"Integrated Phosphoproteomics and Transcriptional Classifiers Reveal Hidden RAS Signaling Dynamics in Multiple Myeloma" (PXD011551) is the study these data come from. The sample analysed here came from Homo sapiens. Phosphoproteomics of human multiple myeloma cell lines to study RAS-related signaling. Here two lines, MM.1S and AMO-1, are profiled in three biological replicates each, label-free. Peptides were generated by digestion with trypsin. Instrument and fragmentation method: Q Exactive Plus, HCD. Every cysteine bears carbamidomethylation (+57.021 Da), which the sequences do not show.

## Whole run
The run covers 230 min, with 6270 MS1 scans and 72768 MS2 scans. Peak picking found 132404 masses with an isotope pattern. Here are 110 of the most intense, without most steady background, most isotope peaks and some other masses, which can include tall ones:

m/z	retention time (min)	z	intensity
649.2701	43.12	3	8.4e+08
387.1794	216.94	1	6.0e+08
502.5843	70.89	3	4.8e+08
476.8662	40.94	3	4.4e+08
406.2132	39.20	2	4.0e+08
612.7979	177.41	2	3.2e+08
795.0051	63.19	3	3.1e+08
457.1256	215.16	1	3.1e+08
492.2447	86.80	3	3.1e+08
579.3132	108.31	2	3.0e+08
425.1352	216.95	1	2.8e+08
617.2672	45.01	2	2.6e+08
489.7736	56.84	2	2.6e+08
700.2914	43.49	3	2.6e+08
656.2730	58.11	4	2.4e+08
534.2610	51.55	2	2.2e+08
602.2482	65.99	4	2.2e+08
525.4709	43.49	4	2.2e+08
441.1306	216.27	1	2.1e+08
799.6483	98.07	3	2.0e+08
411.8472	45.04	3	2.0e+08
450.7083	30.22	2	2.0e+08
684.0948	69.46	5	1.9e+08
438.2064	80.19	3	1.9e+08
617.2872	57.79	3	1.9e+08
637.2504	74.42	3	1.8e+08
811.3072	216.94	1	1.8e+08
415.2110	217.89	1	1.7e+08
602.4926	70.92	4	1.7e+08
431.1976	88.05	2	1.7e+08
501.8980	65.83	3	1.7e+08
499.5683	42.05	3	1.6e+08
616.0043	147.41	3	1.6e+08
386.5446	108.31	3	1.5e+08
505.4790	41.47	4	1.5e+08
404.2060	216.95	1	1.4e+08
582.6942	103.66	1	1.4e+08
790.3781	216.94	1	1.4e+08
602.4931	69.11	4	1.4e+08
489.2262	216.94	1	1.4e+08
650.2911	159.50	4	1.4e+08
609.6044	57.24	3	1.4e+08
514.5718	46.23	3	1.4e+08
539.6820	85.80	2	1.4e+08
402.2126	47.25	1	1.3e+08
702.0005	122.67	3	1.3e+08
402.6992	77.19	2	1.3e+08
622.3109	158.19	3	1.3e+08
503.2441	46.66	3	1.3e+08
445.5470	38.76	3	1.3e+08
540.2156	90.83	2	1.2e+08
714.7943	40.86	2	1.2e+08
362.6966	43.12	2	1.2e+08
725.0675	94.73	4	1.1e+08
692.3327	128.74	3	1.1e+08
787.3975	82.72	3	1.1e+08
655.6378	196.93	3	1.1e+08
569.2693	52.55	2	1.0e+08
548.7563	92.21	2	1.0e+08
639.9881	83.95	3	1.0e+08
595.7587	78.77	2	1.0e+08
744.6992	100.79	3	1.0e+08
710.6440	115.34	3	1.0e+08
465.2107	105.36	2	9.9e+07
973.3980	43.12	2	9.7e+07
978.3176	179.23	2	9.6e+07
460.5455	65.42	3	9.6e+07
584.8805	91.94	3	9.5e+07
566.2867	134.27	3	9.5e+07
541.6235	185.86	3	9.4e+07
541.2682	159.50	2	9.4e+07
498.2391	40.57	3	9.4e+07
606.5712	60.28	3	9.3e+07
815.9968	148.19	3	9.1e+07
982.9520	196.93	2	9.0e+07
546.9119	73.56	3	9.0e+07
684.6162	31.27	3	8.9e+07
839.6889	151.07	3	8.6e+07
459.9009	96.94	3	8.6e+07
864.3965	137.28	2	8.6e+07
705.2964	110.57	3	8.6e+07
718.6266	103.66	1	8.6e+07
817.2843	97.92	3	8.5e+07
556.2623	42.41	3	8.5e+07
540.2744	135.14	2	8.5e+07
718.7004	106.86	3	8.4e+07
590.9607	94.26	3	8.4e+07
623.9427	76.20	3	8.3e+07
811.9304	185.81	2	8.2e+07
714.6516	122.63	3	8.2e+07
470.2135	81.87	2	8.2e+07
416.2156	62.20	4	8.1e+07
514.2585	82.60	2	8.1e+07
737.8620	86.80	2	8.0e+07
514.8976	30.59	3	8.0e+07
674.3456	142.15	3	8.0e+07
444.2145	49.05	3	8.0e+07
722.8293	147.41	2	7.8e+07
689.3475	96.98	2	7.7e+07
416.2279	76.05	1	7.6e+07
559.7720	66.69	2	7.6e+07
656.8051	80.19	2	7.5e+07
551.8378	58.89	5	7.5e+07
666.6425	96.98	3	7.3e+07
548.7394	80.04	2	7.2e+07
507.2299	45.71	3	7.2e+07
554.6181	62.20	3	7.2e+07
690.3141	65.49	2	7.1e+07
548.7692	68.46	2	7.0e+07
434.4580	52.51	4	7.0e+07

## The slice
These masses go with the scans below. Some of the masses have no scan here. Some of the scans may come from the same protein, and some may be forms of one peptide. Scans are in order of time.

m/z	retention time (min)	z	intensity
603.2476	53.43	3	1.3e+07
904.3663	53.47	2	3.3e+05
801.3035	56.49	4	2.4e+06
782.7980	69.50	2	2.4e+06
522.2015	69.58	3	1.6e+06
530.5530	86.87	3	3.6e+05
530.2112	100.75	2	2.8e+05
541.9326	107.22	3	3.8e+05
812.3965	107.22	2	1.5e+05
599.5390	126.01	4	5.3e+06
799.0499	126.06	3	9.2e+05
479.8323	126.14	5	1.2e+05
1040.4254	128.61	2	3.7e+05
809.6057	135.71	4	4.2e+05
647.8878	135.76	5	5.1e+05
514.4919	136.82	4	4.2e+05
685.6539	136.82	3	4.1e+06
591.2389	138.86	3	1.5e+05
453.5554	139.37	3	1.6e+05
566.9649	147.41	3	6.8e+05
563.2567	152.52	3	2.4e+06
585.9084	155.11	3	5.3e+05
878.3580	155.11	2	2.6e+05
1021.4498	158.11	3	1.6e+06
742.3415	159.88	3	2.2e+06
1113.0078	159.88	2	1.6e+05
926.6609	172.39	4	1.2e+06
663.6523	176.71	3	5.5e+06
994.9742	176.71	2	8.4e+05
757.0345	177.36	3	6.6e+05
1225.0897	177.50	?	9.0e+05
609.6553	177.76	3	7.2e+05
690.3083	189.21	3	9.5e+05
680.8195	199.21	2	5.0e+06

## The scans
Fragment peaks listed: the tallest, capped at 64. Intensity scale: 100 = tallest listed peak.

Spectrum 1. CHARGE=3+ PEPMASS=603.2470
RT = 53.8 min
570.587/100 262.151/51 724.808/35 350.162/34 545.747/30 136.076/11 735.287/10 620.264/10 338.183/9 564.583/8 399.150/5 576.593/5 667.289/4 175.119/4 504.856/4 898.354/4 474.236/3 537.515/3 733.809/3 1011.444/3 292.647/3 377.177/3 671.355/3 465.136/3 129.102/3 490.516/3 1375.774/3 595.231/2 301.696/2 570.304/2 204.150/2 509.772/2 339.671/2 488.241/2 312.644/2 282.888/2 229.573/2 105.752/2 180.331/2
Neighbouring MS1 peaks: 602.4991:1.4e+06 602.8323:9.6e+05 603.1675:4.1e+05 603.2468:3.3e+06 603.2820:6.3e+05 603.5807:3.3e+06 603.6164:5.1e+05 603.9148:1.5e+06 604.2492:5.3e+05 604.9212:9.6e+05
Candidates: {"SRS[+79.9663]RDDLYDQDDSR": 0.85, "S[+79.9663]RSRDDLYDQDDSR": 0.15}
The fragments leave the site open.
Fragment assignments under the best match: {"imm. Y": 136.076, "y1": 175.119, "y2": 262.151, "b5-98^2+": 292.647, "b6-98^2+": 350.162, "y3": 377.177, "b6^2+": 399.150, "b9-98^2+": 545.747, "parent-98^3+": 570.587, "int. RS[+79.9663]RD": 595.231, "y5": 620.264, "b11-98^2+": 667.289, "b12-98^2+": 724.808, "y12-98^2+": 733.809, "y6": 735.287, "y7": 898.354, "y8": 1011.444}

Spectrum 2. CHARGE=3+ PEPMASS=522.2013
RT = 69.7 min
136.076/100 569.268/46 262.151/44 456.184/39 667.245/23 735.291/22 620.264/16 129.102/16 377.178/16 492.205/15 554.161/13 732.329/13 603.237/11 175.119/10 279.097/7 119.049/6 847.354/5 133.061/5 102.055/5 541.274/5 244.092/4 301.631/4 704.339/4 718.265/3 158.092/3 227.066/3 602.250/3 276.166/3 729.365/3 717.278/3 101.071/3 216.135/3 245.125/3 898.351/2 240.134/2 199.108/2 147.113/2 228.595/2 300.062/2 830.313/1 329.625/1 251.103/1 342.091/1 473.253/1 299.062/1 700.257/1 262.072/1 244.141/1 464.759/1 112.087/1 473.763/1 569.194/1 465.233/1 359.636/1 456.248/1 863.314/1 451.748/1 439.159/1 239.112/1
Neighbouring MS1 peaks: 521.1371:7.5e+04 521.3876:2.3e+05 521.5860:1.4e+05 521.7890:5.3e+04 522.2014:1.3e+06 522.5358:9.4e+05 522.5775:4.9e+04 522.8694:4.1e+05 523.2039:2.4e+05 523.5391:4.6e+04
Compared with scan 1, this peptide measures about 243.14 Da lighter. The peaks in common include scan 1's y1, y2, y3, y5, y6 and y7.
Candidates: {"S[+79.9663]RDDLYDQDDSR": 0.99}
Fragment assignments: {"imm. Q": 101.071, "imm. R-17": 112.087, "imm. Y": 136.076, "y1-17": 158.092, "y1": 175.119, "b4-98^2+": 228.595, "int. DQ": 244.092, "y2-18": 244.141, "y2-17": 245.125, "int. YD-28": 251.103, "y2": 262.151, "int. YD": 279.097, "y5-18^2+": 301.631, "y6-17^2+": 359.636, "y3": 377.178, "b4-98": 456.184, "y4": 492.205, "b4": 554.161, "b5-98": 569.268, "y5-18": 602.250, "y5-17": 603.237, "y5": 620.264, "b5": 667.245, "y6-18": 717.278, "y6-17": 718.265, "b6-98": 732.329, "y6": 735.291, "b6": 830.313, "b7-98": 847.354, "y7": 898.351}

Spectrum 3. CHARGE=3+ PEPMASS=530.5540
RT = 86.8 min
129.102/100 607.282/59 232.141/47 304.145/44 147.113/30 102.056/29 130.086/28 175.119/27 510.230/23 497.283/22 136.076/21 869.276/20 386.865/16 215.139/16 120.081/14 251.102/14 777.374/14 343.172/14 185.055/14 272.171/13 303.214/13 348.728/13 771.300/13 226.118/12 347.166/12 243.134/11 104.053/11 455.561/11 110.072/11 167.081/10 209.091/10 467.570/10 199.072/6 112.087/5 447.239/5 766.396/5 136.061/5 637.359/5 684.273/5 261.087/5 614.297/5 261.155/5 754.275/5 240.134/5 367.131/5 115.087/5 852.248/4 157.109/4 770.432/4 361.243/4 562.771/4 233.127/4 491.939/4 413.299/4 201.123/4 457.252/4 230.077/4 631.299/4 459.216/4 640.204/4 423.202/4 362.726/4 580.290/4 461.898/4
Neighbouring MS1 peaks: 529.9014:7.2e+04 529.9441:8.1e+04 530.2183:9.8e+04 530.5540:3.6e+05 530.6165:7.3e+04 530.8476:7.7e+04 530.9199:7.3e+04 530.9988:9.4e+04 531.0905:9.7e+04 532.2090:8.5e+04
Candidates: {"DNGS[+79.9663]RSGDLPYDGR with an M+1 precursor": 0.60, "DNGSRS[+79.9663]GDLPYDGR with an M+1 precursor": 0.35}
The fragments leave the site open.
Fragment assignments under the best match: {"imm. R-17": 112.087, "imm. Y": 136.076, "y1-18": 157.109, "y1": 175.119, "b2": 230.077, "y2": 232.141, "y5^2+": 304.145, "y3": 347.166, "y4": 510.230, "y5": 607.282, "y12-98^2+": 631.299, "b8-98": 771.300, "b8-17": 852.248, "b8": 869.276}

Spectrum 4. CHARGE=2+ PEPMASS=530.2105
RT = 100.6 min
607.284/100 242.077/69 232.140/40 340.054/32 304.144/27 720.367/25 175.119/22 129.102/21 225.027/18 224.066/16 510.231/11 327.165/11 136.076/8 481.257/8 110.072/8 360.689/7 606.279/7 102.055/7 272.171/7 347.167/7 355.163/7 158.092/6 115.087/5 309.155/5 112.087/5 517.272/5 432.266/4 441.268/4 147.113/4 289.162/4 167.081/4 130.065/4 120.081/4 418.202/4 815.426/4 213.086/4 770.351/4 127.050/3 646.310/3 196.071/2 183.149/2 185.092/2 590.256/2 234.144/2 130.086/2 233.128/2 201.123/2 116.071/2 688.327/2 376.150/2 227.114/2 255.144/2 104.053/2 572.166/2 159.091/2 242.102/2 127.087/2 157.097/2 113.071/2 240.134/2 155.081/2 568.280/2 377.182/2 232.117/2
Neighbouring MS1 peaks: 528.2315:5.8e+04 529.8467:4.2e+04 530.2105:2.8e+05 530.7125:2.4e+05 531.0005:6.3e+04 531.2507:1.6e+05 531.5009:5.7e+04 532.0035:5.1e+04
Candidates: {"S[+79.9663]GDLPYDGR": 0.99}
Fragment assignments: {"imm. R-17": 112.087, "b2-98": 127.050, "imm. Y": 136.076, "y1-17": 158.092, "y1": 175.119, "b2": 225.027, "y2": 232.140, "b3-98": 242.077, "y5^2+": 304.144, "b3": 340.054, "y3": 347.167, "b4-98": 355.163, "y6^2+": 360.689, "int. PYD": 376.150, "y7^2+": 418.202, "y4": 510.231, "y5-17": 590.256, "y5": 607.284, "y6": 720.367}

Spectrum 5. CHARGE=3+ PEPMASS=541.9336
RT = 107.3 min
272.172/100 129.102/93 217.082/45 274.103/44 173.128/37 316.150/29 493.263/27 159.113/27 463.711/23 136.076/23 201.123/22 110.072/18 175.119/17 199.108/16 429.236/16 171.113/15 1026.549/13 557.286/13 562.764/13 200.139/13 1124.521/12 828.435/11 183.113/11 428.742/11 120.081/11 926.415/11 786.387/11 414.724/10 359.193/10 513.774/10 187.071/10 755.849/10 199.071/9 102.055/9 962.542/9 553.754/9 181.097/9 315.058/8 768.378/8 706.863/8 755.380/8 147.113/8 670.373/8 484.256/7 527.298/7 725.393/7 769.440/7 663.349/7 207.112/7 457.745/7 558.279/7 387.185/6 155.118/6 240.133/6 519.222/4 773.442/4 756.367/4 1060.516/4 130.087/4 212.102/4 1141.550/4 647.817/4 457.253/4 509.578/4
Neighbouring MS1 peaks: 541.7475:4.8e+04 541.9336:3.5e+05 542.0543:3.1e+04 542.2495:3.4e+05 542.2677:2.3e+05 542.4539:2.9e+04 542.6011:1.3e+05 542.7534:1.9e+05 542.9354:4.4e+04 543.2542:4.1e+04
Candidates: {"ISEGLPTPTKM[+15.9949]T[+79.9663]PR": 0.85, "ISEGLPTPT[+79.9663]KM[+15.9949]TPR": 0.15}
The fragments leave the site open.
Fragment assignments under the best match: {"imm. E": 102.055, "a2": 173.128, "y1": 175.119, "b2-18": 183.113, "b2": 201.123, "y2": 272.172, "int. SEG": 274.103, "a4": 359.193, "b4": 387.185, "y7-98^2+": 414.724, "y7^2+": 463.711, "y9-98^2+": 513.774, "y9-18^2+": 553.754, "y9^2+": 562.764, "y11^2+": 647.817, "y12-98^2+": 663.349, "y13-98^2+": 706.863, "y13^2+": 755.849, "y7-98": 828.435, "y7": 926.415, "y9-98": 1026.549, "y9-64": 1060.516, "y9": 1124.521}

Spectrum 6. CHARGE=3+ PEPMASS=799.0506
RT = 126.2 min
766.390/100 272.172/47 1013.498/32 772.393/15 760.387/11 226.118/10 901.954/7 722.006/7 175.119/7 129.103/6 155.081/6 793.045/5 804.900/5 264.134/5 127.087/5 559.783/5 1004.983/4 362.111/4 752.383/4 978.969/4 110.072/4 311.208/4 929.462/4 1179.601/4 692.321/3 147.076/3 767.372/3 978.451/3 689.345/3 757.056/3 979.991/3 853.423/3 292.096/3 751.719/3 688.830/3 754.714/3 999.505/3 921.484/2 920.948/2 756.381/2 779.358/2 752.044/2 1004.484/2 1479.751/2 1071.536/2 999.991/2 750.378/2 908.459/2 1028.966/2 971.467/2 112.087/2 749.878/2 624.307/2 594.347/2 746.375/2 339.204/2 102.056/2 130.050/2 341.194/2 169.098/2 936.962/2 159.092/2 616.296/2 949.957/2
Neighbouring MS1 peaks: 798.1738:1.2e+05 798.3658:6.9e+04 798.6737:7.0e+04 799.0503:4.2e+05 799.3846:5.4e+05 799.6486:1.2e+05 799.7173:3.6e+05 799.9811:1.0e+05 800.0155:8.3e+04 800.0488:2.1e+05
Candidates: {"GPALTPIRDEEWGGHSPRS[+79.9663]PR": 0.98}
Fragment assignments: {"imm. E": 102.056, "imm. H": 110.072, "imm. R-17": 112.087, "a2": 127.087, "b2": 155.081, "imm. W": 159.092, "int. PA": 169.098, "y1": 175.119, "b3": 226.118, "y2": 272.172, "a4": 311.208, "b4": 339.204, "y3-98": 341.194, "y10-98^2+": 559.783, "y5-98": 594.347, "y11-98^2+": 624.307, "y12-98^2+": 688.830, "y5": 692.321, "parent-98^3+": 766.390, "y6": 779.358, "parent-18^3+": 793.045, "y16-98^2+": 929.462, "y16^2+": 978.451, "b18^2+": 978.969, "y17-98^2+": 979.991, "b19-98^2+": 1013.498, "y17^2+": 1028.966, "b11": 1179.601, "b14": 1479.751}

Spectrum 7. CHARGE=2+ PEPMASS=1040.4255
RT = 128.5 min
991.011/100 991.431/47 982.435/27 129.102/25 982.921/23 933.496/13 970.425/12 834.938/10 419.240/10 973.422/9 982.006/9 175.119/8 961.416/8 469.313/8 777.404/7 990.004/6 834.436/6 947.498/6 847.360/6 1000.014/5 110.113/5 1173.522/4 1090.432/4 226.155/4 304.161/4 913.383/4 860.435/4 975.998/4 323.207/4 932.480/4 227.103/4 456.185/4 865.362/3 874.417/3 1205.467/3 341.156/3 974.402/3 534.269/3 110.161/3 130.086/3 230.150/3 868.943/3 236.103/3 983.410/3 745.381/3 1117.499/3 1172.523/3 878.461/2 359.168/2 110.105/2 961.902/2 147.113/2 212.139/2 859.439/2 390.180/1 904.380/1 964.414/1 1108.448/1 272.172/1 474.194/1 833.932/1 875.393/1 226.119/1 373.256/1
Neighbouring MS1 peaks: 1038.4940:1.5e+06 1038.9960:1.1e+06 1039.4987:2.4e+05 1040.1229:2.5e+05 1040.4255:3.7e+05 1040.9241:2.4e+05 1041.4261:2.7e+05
Candidates: {"SRDDLYDQDDS[+79.9663]RDFPR": 0.70, "S[+79.9663]RDDLYDQDDSRDFPR": 0.25}
The fragments leave the site open.
Fragment assignments under the best match: {"y1": 175.119, "y2": 272.172, "b3-18": 341.156, "b3": 359.168, "y3": 419.240, "b4-18": 456.185, "b4": 474.194, "y4": 534.269, "b7-18": 847.360, "b7": 865.362, "y7-98": 874.417, "b15-98^2+": 904.380, "parent-98^2+": 991.431, "b9-18": 1090.432, "b9": 1108.448, "y9-98": 1117.499, "b10-18": 1205.467}

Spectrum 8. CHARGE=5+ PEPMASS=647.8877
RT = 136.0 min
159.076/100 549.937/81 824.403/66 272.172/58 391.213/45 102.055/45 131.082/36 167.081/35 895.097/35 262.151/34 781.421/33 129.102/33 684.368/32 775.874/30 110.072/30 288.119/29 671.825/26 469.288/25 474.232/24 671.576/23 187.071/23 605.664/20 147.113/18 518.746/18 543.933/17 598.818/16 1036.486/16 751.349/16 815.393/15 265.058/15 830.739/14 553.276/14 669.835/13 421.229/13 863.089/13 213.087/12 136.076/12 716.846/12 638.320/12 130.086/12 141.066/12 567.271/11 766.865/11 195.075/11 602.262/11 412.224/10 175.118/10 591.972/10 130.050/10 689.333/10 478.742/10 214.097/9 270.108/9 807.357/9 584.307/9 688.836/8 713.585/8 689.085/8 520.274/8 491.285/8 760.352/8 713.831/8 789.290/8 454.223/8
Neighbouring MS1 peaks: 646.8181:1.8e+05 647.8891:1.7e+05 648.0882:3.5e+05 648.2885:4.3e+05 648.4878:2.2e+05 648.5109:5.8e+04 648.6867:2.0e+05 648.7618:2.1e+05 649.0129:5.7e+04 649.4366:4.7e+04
Candidates: {"TGEPS[+79.9663]PPHDILHEPPDVVS[+79.9663]DDEKDHGKK": 0.90}
Fragment assignments: {"imm. E": 102.055, "imm. H": 110.072, "y1-18": 129.102, "y1-17": 130.086, "a2": 131.082, "b2-18": 141.066, "y1": 147.113, "b2": 159.076, "b3-18": 270.108, "b3": 288.119, "y7-18^2+": 412.224, "y7^2+": 421.229, "y4": 469.288, "y8^2+": 478.742, "y12-98^2+": 669.835, "y14-98^2+": 775.874, "y15-98^2+": 824.403}

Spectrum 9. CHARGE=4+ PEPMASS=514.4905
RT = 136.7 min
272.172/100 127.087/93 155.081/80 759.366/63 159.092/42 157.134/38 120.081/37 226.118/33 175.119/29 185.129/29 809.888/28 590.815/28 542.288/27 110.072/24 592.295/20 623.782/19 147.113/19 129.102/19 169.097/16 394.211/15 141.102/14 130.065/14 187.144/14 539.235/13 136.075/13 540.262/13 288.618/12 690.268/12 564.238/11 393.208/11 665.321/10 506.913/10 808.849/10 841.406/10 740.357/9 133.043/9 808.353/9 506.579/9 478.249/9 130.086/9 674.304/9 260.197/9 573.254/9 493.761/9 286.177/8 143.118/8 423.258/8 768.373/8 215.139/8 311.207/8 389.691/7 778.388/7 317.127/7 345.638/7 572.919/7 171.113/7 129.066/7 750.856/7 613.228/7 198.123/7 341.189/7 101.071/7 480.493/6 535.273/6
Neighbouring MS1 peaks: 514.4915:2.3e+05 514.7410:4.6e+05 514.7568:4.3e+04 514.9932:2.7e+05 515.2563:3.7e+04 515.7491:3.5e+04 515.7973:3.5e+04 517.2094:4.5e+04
Against scan 6, the neutral mass is about 340.20 Da lighter. The peaks in common include scan 6's b2, b3, y1 and y2. Moved by the same mass, divided by the ion's charge: scan 6's y16^2+ to 808.353 (y13^2+ here).
Candidates: {"GPALTPIRDEEWGGHS[+79.9663]PR": 0.99}
Fragment assignments: {"imm. H": 110.072, "a2": 127.087, "int. PA-28": 141.102, "b2": 155.081, "int. AL-28": 157.134, "imm. W": 159.092, "int. PA": 169.097, "y1": 175.119, "int. AL": 185.129, "int. LT-28": 187.144, "a3": 198.123, "int. LT": 215.139, "b3": 226.118, "y2": 272.172, "int. ALT": 286.177, "y4^2+": 288.618, "y5^2+": 317.127, "y3-98": 341.189, "y6^2+": 345.638, "y7-98^2+": 389.691, "y4-98": 478.249, "y5-98": 535.273, "y13^3+": 539.235, "y14^3+": 572.919, "y14^3+ 13C": 573.254, "y6-98": 592.295, "y6": 690.268, "b14^2+": 740.357, "y13-98^2+": 759.366, "y13^2+": 808.353, "y13^2+ 13C": 808.849, "y14-98^2+": 809.888}

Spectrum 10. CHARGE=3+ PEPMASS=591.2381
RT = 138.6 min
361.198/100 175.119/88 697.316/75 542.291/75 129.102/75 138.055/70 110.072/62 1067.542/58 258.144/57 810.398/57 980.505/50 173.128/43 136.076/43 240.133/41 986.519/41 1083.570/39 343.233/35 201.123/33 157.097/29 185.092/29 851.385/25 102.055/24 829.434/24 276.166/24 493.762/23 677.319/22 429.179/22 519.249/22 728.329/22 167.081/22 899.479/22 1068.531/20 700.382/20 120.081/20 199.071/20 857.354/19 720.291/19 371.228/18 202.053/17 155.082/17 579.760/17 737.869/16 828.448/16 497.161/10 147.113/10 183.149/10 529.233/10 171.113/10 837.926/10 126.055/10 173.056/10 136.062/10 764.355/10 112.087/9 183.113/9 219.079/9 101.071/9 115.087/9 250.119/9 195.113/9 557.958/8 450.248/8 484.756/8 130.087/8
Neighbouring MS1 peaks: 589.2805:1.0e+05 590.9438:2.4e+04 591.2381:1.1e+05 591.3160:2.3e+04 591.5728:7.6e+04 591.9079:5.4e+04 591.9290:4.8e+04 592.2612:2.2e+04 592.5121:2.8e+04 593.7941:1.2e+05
Candidates: {"AM[+15.9949]S[+79.9663]EVTSLHEDDWR": 0.95}
Fragment assignments: {"imm. E": 102.055, "imm. H": 110.072, "imm. R-17": 112.087, "b2-64": 155.082, "y1": 175.119, "b2": 219.079, "y2": 361.198, "y6^2+": 429.179, "int. S[+79.9663]EVT": 497.161, "y8^2+": 529.233, "y9^2+": 579.760, "y5": 720.291, "y12-98^2+": 728.329, "y6": 857.354}

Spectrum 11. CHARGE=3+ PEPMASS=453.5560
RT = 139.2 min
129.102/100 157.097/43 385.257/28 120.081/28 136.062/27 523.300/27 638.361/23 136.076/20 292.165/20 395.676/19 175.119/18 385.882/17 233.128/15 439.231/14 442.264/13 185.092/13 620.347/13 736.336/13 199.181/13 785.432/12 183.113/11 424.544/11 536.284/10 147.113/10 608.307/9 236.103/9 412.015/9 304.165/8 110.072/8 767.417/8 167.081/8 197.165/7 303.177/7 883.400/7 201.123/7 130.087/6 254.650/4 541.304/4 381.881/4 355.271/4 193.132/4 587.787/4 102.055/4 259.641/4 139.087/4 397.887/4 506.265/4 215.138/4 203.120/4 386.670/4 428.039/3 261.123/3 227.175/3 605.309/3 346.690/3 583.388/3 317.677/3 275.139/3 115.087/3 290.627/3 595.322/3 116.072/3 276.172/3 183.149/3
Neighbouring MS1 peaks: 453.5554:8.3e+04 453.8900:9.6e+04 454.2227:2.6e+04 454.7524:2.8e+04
Candidates: {"SPYKFPSS[+79.9663]PLR": 0.75, "SPYKFPS[+79.9663]SPLR": 0.20}
The fragments leave the site open.
Fragment assignments under the best match: {"imm. F": 120.081, "imm. Y": 136.076, "a2": 157.097, "b2-18": 167.081, "y1": 175.119, "b2": 185.092, "y3^2+": 193.132, "y3": 385.257, "y10^3+": 424.544, "int. PYKF": 536.284, "y9^2+": 587.787, "b5-18": 605.309, "y6-98": 638.361, "y6": 736.336, "y7-98": 785.432}

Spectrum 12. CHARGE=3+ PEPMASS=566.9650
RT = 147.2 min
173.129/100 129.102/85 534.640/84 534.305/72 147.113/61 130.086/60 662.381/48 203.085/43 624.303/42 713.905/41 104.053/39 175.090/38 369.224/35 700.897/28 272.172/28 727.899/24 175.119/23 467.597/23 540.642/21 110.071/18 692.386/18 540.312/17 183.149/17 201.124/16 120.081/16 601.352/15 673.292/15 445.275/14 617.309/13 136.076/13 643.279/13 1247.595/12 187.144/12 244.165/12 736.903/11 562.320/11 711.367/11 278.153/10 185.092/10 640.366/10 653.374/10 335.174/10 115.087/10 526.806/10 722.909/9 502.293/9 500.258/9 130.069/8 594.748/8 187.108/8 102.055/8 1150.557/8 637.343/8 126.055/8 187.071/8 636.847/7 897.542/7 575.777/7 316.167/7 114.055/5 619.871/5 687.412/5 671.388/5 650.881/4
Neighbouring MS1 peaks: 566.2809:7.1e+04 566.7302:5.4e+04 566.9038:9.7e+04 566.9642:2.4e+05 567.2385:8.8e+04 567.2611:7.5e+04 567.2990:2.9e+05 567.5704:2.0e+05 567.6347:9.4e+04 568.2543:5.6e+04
Candidates: {"SLPLRRPS[+79.9663]YTLGMK": 0.85}
Fragment assignments: {"imm. M": 104.053, "y1-18": 129.102, "y1-17": 130.086, "imm. Y": 136.076, "y1": 147.113, "a2": 173.129, "b2": 201.124, "y2": 278.153, "y3": 335.174, "b8-98^2+": 445.275, "y12^3+": 500.258, "b9-98^2+": 526.806, "parent-98^3+": 534.305, "parent-98^3+ 13C": 534.640, "b10-18^2+": 617.309, "b12-98^2+": 662.381, "y12-98^2+": 700.897, "b12^2+": 711.367, "b13-98^2+": 727.899}

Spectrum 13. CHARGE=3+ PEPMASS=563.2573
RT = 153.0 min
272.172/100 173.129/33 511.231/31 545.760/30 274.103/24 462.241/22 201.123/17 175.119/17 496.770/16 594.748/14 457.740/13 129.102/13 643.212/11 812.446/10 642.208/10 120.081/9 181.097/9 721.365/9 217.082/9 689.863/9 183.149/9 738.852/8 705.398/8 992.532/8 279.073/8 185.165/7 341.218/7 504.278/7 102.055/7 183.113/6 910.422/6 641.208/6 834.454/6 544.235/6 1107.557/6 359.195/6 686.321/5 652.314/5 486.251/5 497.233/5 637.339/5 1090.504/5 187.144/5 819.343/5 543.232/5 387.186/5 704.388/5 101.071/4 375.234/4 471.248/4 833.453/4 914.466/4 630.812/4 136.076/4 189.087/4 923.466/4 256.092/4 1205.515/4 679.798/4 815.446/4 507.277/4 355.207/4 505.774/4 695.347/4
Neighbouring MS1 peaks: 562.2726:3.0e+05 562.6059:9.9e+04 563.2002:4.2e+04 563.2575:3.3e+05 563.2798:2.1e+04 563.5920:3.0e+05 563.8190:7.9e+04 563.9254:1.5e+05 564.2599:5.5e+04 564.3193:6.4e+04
Compared with scan 5, the neutral mass is about 63.97 Da heavier. The peaks in common include scan 5's b2, b4, y1 and y2. Moved by the same mass, divided by the ion's charge: scan 5's y9^2+ to 594.748, y11^2+ to 679.798.
Candidates: {"ISEGLPT[+79.9663]PTKMT[+79.9663]PR": 0.98}
Fragment assignments: {"imm. E": 102.055, "a2": 173.129, "y1": 175.119, "b2-18": 183.113, "int. SE-28": 189.087, "b2": 201.123, "int. SE": 217.082, "int. SEG-18": 256.092, "y2": 272.172, "int. SEG": 274.103, "int. PT[+79.9663]": 279.073, "y3-98": 355.207, "a4": 359.195, "b4": 387.186, "y4-98": 486.251, "y8-98^2+": 497.233, "y9-98^2+": 545.760, "y9^2+": 594.748, "y11-98^2+": 630.812, "y11^2+": 679.798, "y13-98^2+": 738.852, "y7-98": 812.446, "y7": 910.422, "y9-98": 1090.504}

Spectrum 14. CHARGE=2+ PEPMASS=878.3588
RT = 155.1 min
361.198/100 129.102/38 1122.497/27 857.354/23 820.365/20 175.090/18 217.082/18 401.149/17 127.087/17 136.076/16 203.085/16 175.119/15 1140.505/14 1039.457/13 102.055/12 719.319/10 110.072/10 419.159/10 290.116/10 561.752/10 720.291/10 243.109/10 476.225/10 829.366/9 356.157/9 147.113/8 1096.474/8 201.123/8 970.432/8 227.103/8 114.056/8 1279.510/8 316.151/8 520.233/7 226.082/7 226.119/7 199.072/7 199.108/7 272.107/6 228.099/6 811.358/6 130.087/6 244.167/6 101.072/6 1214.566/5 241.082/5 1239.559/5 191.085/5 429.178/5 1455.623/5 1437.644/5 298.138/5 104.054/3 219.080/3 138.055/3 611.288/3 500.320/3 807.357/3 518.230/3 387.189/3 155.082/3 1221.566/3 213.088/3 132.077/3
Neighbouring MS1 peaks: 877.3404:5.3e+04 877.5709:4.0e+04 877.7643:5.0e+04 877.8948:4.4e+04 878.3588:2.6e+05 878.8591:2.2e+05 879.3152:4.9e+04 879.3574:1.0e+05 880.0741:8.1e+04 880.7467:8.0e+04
Compared with scan 10, this peptide measures about 15.99 Da lighter. The peaks in common include scan 10's y1, y2, y5 and y6. Moved by the same mass: scan 10's b2 to 203.085.
Candidates: {"AMSEVTS[+79.9663]LHEDDWR": 0.99}
Fragment assignments: {"imm. E": 102.055, "imm. M": 104.054, "imm. H": 110.072, "a2": 175.090, "y1": 175.119, "int. MS-28": 191.085, "int. SE-18": 199.072, "int. VT": 201.123, "b2": 203.085, "int. SE": 217.082, "int. MS": 219.080, "b3-18": 272.107, "b3": 290.116, "int. SEV-18": 298.138, "int. SEV": 316.151, "y2": 361.198, "b4-18": 401.149, "b4": 419.159, "y3": 476.225, "b5": 518.230, "y8-98^2+": 520.233, "y5": 720.291, "parent-98^2+": 829.366, "y6": 857.354, "y7": 970.432, "y8-98": 1039.457, "y9-98": 1140.505}

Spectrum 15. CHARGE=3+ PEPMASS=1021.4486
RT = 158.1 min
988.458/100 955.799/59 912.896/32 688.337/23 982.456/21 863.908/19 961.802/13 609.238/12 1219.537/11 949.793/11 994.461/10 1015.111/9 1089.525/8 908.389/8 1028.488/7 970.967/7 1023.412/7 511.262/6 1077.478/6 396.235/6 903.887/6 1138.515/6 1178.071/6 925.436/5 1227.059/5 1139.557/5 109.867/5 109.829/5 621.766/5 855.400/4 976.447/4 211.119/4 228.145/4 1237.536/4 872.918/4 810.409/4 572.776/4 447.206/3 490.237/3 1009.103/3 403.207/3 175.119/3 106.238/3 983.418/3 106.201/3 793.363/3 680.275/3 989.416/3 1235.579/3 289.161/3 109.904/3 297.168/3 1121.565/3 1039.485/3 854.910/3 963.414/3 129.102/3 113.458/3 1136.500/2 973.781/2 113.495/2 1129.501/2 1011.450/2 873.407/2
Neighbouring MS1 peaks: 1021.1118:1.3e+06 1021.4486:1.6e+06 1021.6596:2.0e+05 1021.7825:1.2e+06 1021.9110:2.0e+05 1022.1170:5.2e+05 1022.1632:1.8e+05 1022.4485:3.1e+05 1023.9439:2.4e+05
Candidates: {"ARS[+79.9663]VDALDDLTPPSTAESGSRS[+79.9663]PTSNGGR with an M+1 precursor": 0.85, "ARS[+79.9663]VDALDDLTPPSTAES[+79.9663]GSRSPTSNGGR with an M+1 precursor": 0.05, "ARS[+79.9663]VDALDDLTPPSTAESGS[+79.9663]RSPTSNGGR with an M+1 precursor": 0.05}
The fragments leave the site open.
Fragment assignments under the best match: {"y1": 175.119, "b2-17": 211.119, "b2": 228.145, "y3": 289.161, "b3-98": 297.168, "b4-98": 396.235, "y4": 403.207, "y5": 490.237, "b5-98": 511.262, "y12-98^2+": 572.776, "b5": 609.238, "y12^2+": 621.766, "b6": 680.275, "y7": 688.337, "b7": 793.363, "b8-98": 810.409, "y18-98^2+": 863.908, "y18-18^2+": 903.887, "b8": 908.389, "y18^2+": 912.896, "b9-98": 925.436, "y19^2+": 963.414, "y20-98^2+": 970.967, "parent-98^3+": 988.458, "y9": 1011.450, "parent-18^3+": 1015.111, "b9": 1023.412, "y21-98^2+": 1028.488, "y21^2+": 1077.478, "b10": 1136.500, "b22-98^2+": 1138.515, "b11-98": 1139.557, "y24-98^2+": 1178.071, "b11-18": 1219.537, "y24^2+": 1227.059, "y25-98^2+": 1235.579, "b11": 1237.536}

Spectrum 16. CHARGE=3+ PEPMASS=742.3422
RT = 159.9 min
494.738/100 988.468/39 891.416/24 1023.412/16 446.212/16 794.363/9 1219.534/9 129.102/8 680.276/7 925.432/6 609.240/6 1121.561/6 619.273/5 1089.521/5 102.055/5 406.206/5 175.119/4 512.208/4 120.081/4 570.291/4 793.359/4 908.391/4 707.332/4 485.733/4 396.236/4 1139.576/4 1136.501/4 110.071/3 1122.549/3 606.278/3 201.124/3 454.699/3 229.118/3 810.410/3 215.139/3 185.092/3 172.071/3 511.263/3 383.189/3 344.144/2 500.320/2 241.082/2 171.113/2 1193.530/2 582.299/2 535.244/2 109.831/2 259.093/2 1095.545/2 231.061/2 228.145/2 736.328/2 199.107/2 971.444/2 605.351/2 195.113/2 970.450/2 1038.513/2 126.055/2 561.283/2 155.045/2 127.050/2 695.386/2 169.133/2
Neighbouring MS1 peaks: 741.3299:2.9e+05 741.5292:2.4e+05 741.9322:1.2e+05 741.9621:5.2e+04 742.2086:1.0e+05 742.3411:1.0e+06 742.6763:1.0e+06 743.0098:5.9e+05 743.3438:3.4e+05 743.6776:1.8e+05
Candidates: {"ARS[+79.9663]VDALDDLTPPSTAESGSR": 0.99}
Fragment assignments: {"imm. E": 102.055, "int. TP-28": 171.113, "y1": 175.119, "int. PS": 185.092, "int. PP": 195.113, "int. TP": 199.107, "int. LD-28": 201.124, "int. LT": 215.139, "b2": 228.145, "int. LD": 229.118, "int. DD": 231.061, "int. LDD": 344.144, "b4-98": 396.236, "y4": 406.206, "y9^2+": 446.212, "b8^2+": 454.699, "y10-18^2+": 485.733, "y10^2+": 494.738, "b5-98": 511.263, "b9^2+": 512.208, "y5": 535.244, "b11-98^2+": 570.291, "b6-98": 582.299, "y6": 606.278, "b5": 609.240, "b11^2+": 619.273, "b6": 680.276, "b7-98": 695.386, "y7": 707.332, "b7": 793.359, "y8": 794.363, "b8-98": 810.410, "y9": 891.416, "b8": 908.391, "b9-98": 925.432, "y10-18": 970.450, "y10-17": 971.444, "y10": 988.468, "b9": 1023.412, "b10-98": 1038.513, "y11": 1089.521, "b10": 1136.501, "b11-98": 1139.576, "b11-18": 1219.534}

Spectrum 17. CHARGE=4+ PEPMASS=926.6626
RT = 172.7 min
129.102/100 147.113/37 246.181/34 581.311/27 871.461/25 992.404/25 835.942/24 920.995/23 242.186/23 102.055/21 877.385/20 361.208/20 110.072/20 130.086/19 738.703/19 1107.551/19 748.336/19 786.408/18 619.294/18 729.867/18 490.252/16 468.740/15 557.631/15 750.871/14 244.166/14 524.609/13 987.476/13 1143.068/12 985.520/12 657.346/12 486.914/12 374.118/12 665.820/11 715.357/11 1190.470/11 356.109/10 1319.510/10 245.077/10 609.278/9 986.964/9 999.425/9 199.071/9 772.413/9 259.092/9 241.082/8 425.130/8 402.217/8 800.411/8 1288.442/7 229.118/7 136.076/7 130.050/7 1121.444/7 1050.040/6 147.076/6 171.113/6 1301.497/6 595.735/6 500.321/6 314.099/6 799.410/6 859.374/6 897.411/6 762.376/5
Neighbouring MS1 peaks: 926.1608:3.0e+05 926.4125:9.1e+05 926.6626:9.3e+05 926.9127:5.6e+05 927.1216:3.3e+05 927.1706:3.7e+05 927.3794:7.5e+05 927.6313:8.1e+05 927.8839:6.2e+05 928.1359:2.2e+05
Candidates: none found

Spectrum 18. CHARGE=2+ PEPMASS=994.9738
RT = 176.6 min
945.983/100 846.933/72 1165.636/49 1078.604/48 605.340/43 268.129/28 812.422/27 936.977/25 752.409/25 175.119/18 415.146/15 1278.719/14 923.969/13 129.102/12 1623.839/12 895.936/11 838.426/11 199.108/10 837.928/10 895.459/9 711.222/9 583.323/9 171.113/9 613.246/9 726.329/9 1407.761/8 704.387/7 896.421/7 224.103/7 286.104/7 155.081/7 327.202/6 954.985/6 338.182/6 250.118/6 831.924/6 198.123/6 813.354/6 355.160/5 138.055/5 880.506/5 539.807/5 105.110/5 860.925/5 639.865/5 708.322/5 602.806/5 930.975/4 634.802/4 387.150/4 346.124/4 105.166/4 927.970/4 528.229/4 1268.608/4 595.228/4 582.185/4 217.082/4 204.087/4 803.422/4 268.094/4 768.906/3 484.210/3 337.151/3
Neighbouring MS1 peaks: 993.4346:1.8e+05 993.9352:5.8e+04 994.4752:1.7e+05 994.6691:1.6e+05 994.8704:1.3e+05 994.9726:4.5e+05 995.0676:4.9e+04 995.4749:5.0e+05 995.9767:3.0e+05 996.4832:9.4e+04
Candidates: {"TPS[+79.9663]SEEISPTKFPGLYR": 0.98}
Fragment assignments: {"int. PG": 155.081, "a2": 171.113, "y1": 175.119, "b2": 199.108, "int. SE": 217.082, "b3-98": 268.129, "int. PTK": 327.202, "y2": 338.182, "int. SEE": 346.124, "b4-98": 355.160, "y9^2+": 539.807, "b5": 582.185, "y10^2+": 583.323, "y5": 605.340, "b6-98": 613.246, "y11^2+": 639.865, "y12^2+": 704.387, "b6": 711.222, "b7-98": 726.329, "y6": 752.409, "y13^2+": 768.906, "y14-18^2+": 803.422, "y14^2+": 812.422, "y15-98^2+": 846.933, "y7": 880.506, "y16-98^2+": 895.459, "parent-98^2+": 945.983, "y9": 1078.604, "y10": 1165.636, "y11": 1278.719, "y12": 1407.761, "y14": 1623.839}

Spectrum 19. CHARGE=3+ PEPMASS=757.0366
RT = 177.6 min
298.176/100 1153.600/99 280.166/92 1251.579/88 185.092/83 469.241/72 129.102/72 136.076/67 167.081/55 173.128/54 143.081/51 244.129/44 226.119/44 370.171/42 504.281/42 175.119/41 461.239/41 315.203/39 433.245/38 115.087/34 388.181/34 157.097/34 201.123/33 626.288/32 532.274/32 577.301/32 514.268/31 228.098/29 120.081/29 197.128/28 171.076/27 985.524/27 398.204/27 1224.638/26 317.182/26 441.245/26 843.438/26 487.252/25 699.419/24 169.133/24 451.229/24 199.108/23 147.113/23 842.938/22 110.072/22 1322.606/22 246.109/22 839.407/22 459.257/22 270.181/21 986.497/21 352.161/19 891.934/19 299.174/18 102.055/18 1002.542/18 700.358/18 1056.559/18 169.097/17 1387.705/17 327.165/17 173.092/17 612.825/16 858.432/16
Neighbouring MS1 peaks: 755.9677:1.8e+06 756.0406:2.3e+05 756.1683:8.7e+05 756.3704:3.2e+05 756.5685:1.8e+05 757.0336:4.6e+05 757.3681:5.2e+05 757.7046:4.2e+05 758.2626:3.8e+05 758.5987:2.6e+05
Candidates: {"AATSGVPSIYAPSTYAHLS[+79.9663]PAK": 0.80, "AATSGVPSIYAPST[+79.9663]YAHLSPAK": 0.05}
The fragments leave the site open.
Fragment assignments under the best match: {"imm. H": 110.072, "a2": 115.087, "y1-18": 129.102, "imm. Y": 136.076, "b2": 143.081, "y1": 147.113, "int. GV": 157.097, "int. PS-18": 167.081, "int. AP": 169.097, "int. VP-28": 169.133, "int. AT": 173.092, "int. PS": 185.092, "int. VP": 197.128, "y2-17": 201.123, "b3-18": 226.119, "int. TSG-18": 228.098, "b3": 244.129, "int. TSG": 246.109, "y3-17": 298.176, "y3": 315.203, "b5-18": 370.171, "b5": 388.181, "a6": 459.257, "int. PSIY": 461.239, "b6-18": 469.241, "b6": 487.252, "int. PSIYA": 532.274, "y11-98^2+": 577.301, "y12-98^2+": 612.825, "y11^2+": 626.288, "y16-98^2+": 842.938, "y16-98^2+ 13C": 843.438, "y16^2+": 891.934, "y10-98": 1056.559, "y11-98": 1153.600, "y12-98": 1224.638, "y11": 1251.579, "y12": 1322.606, "y13-98": 1387.705}

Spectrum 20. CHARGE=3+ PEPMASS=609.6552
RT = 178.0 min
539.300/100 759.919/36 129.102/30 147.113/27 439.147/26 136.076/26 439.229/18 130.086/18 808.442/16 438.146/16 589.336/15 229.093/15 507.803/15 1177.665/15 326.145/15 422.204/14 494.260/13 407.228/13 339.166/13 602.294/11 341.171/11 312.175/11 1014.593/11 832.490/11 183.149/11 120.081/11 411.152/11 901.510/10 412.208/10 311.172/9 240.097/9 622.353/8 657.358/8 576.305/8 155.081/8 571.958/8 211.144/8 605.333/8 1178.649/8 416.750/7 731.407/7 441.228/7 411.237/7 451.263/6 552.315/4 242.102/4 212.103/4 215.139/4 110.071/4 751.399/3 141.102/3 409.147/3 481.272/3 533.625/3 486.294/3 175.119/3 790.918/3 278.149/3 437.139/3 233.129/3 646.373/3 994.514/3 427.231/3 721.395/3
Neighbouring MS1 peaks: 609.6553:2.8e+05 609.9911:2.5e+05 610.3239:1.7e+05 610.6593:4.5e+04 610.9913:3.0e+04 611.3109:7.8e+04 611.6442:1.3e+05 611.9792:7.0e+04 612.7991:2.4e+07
Candidates: {"IPGGNIYIS[+79.9663]PLKSPYK": 0.99}
Fragment assignments: {"y1-18": 129.102, "y1-17": 130.086, "imm. Y": 136.076, "y1": 147.113, "int. PG": 155.081, "a2": 183.149, "b2": 211.144, "int. PGG": 212.103, "int. GGN": 229.093, "int. PGGN": 326.145, "y3": 407.228, "a5": 411.237, "y7^2+": 416.750, "b5-17": 422.204, "b5": 439.229, "y8-98^2+": 451.263, "y4": 494.260, "y9-98^2+": 507.803, "b6": 552.315, "y15^3+": 571.958, "y10-98^2+": 589.336, "int. PGGNIY": 602.294, "y5-17": 605.333, "y5": 622.353, "y13-98^2+": 731.407, "y14-98^2+": 759.919, "y15-98^2+": 808.442, "y7": 832.490, "y8-98": 901.510, "y9-98": 1014.593, "y10-98": 1177.665}

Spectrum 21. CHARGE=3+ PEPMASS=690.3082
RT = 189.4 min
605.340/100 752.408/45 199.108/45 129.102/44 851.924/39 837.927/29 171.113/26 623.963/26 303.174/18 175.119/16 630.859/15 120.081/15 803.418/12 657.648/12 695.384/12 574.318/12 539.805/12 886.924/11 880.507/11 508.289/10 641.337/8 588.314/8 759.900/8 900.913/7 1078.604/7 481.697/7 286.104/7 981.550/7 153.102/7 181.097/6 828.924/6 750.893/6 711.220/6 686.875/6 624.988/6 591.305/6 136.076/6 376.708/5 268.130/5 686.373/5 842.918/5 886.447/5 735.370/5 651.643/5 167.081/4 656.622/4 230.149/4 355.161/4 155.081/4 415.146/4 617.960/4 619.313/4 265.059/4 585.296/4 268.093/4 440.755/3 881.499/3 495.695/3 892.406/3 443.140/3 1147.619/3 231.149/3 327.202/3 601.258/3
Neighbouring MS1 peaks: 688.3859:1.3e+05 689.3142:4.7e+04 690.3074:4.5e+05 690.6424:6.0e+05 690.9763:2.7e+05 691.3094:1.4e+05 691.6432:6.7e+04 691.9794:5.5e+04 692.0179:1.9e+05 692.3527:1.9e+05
Compared with scan 18, the neutral mass is about 79.97 Da heavier. Shared peaks include that scan's b2, b6, y1, y5, y6, y7, y9 and y9^2+.
Candidates: {"TPS[+79.9663]SEEIS[+79.9663]PTKFPGLYR": 0.60, "T[+79.9663]PSSEEIS[+79.9663]PTKFPGLYR": 0.30}
The fragments leave the site open.
Fragment assignments under the best match: {"imm. F": 120.081, "imm. Y": 136.076, "int. PG": 155.081, "a2": 171.113, "y1": 175.119, "b2-18": 181.097, "b2": 199.108, "int. TK": 230.149, "int. PS[+79.9663]": 265.059, "b3-98": 268.130, "y5^2+": 303.174, "int. PTK": 327.202, "b4-98": 355.161, "y6^2+": 376.708, "y7^2+": 440.755, "y4": 508.289, "y9^2+": 539.805, "y10-98^2+": 574.318, "y5-17": 588.314, "y5": 605.340, "y11-98^2+": 630.859, "y16^3+": 656.622, "parent-98^3+": 657.648, "y12-98^2+": 695.384, "b6": 711.220, "y6": 752.408, "y13-98^2+": 759.900, "y14-98^2+": 803.418, "y7": 880.507, "y15-98^2+": 886.924, "y8": 981.550, "y9": 1078.604, "y10-98": 1147.619}

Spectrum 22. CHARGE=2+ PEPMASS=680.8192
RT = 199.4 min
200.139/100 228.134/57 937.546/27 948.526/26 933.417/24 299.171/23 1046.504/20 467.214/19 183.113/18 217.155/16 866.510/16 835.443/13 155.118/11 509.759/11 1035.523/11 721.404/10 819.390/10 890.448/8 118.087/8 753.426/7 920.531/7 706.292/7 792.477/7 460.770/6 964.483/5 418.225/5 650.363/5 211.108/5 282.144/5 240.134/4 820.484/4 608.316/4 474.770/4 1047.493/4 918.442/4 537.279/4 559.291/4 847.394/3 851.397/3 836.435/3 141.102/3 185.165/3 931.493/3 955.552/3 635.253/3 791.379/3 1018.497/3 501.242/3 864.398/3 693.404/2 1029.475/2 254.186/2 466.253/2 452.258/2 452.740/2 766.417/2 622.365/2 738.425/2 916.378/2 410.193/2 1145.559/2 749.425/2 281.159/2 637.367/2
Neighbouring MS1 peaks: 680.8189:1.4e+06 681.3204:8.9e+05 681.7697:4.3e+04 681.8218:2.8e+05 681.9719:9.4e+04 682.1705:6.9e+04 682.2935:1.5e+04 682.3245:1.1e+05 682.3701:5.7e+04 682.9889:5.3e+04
Candidates: {"NLALS[+79.9663]RES[+79.9663]LVV": 0.99}
Fragment assignments: {"y1": 118.087, "a2": 200.139, "b2-17": 211.108, "y2": 217.155, "b2": 228.134, "b3-18": 281.159, "b3-17": 282.144, "b3": 299.171, "b8-98^2+": 467.214, "b7-98": 766.417, "y7-98": 851.397, "b7": 864.398, "b8-98": 933.417, "y8-98": 964.483, "y9-98": 1035.523, "b9-98": 1046.504}

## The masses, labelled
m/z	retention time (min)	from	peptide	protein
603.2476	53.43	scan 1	SRS[+79.9663]RDDLYDQDDSR (site uncertain)	LSR
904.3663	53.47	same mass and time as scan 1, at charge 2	SRS[+79.9663]RDDLYDQDDSR (site uncertain)	LSR
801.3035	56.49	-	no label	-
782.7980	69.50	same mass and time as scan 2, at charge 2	S[+79.9663]RDDLYDQDDSR	LSR
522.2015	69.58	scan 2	S[+79.9663]RDDLYDQDDSR	LSR
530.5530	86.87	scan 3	DNGS[+79.9663]RSGDLPYDGR with an M+1 precursor (site uncertain)	LSR
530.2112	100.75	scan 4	S[+79.9663]GDLPYDGR	LSR
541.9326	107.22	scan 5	ISEGLPTPTKM[+15.9949]T[+79.9663]PR (site uncertain)	RB1
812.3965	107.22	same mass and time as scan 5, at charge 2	ISEGLPTPTKM[+15.9949]T[+79.9663]PR (site uncertain)	RB1
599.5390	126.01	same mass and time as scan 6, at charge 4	GPALTPIRDEEWGGHSPRS[+79.9663]PR	LSR
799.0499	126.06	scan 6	GPALTPIRDEEWGGHSPRS[+79.9663]PR	LSR
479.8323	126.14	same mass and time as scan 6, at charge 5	GPALTPIRDEEWGGHSPRS[+79.9663]PR	LSR
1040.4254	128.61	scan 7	SRDDLYDQDDS[+79.9663]RDFPR (site uncertain)	LSR
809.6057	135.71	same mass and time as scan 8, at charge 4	TGEPS[+79.9663]PPHDILHEPPDVVS[+79.9663]DDEKDHGKK	RALBP1
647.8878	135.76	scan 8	TGEPS[+79.9663]PPHDILHEPPDVVS[+79.9663]DDEKDHGKK	RALBP1
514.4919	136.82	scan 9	GPALTPIRDEEWGGHS[+79.9663]PR	LSR
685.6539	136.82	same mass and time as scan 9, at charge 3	GPALTPIRDEEWGGHS[+79.9663]PR	LSR
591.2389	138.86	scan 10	AM[+15.9949]S[+79.9663]EVTSLHEDDWR	LSR
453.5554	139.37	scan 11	SPYKFPSS[+79.9663]PLR (site uncertain)	RB1
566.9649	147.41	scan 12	SLPLRRPS[+79.9663]YTLGMK	SIPA1L1
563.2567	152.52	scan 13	ISEGLPT[+79.9663]PTKMT[+79.9663]PR	RB1
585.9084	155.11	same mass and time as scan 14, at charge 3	AMSEVTS[+79.9663]LHEDDWR	LSR
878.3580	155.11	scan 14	AMSEVTS[+79.9663]LHEDDWR	LSR
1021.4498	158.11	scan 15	ARS[+79.9663]VDALDDLTPPSTAESGSRS[+79.9663]PTSNGGR with an M+1 precursor (site uncertain)	LSR
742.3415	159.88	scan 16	ARS[+79.9663]VDALDDLTPPSTAESGSR	LSR
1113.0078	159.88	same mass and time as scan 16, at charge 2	ARS[+79.9663]VDALDDLTPPSTAESGSR	LSR
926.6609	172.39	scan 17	no label	-
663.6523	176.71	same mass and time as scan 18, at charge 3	TPS[+79.9663]SEEISPTKFPGLYR	RALBP1
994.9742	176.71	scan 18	TPS[+79.9663]SEEISPTKFPGLYR	RALBP1
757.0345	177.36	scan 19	AATSGVPSIYAPSTYAHLS[+79.9663]PAK (site uncertain)	LSR
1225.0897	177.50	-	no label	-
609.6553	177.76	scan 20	IPGGNIYIS[+79.9663]PLKSPYK	RB1
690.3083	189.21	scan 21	TPS[+79.9663]SEEIS[+79.9663]PTKFPGLYR (site uncertain)	RALBP1
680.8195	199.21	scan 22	NLALS[+79.9663]RES[+79.9663]LVV	LSR

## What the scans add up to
- Scans 1, 2, 3, 4, 6, 7, 9, 10, 14, 15, 16, 19 and 22: 12 peptides of Lipolysis-stimulated lipoprotein receptor (LSR, Q86X29). These scans cover residues 314-335, 430-443, 449-469, 491-519, 528-545, 576-589 and 639-649 of its 649 residues.
- Scans 5, 11, 13 and 20: 3 peptides of Retinoblastoma-associated protein (RB1, P06400). These scans cover residues 788-828 of its 928 residues.
- Scans 8, 18 and 21: 2 peptides of RalA-binding protein 1 (RALBP1, Q15311). These scans cover residues 27-71 of its 655 residues.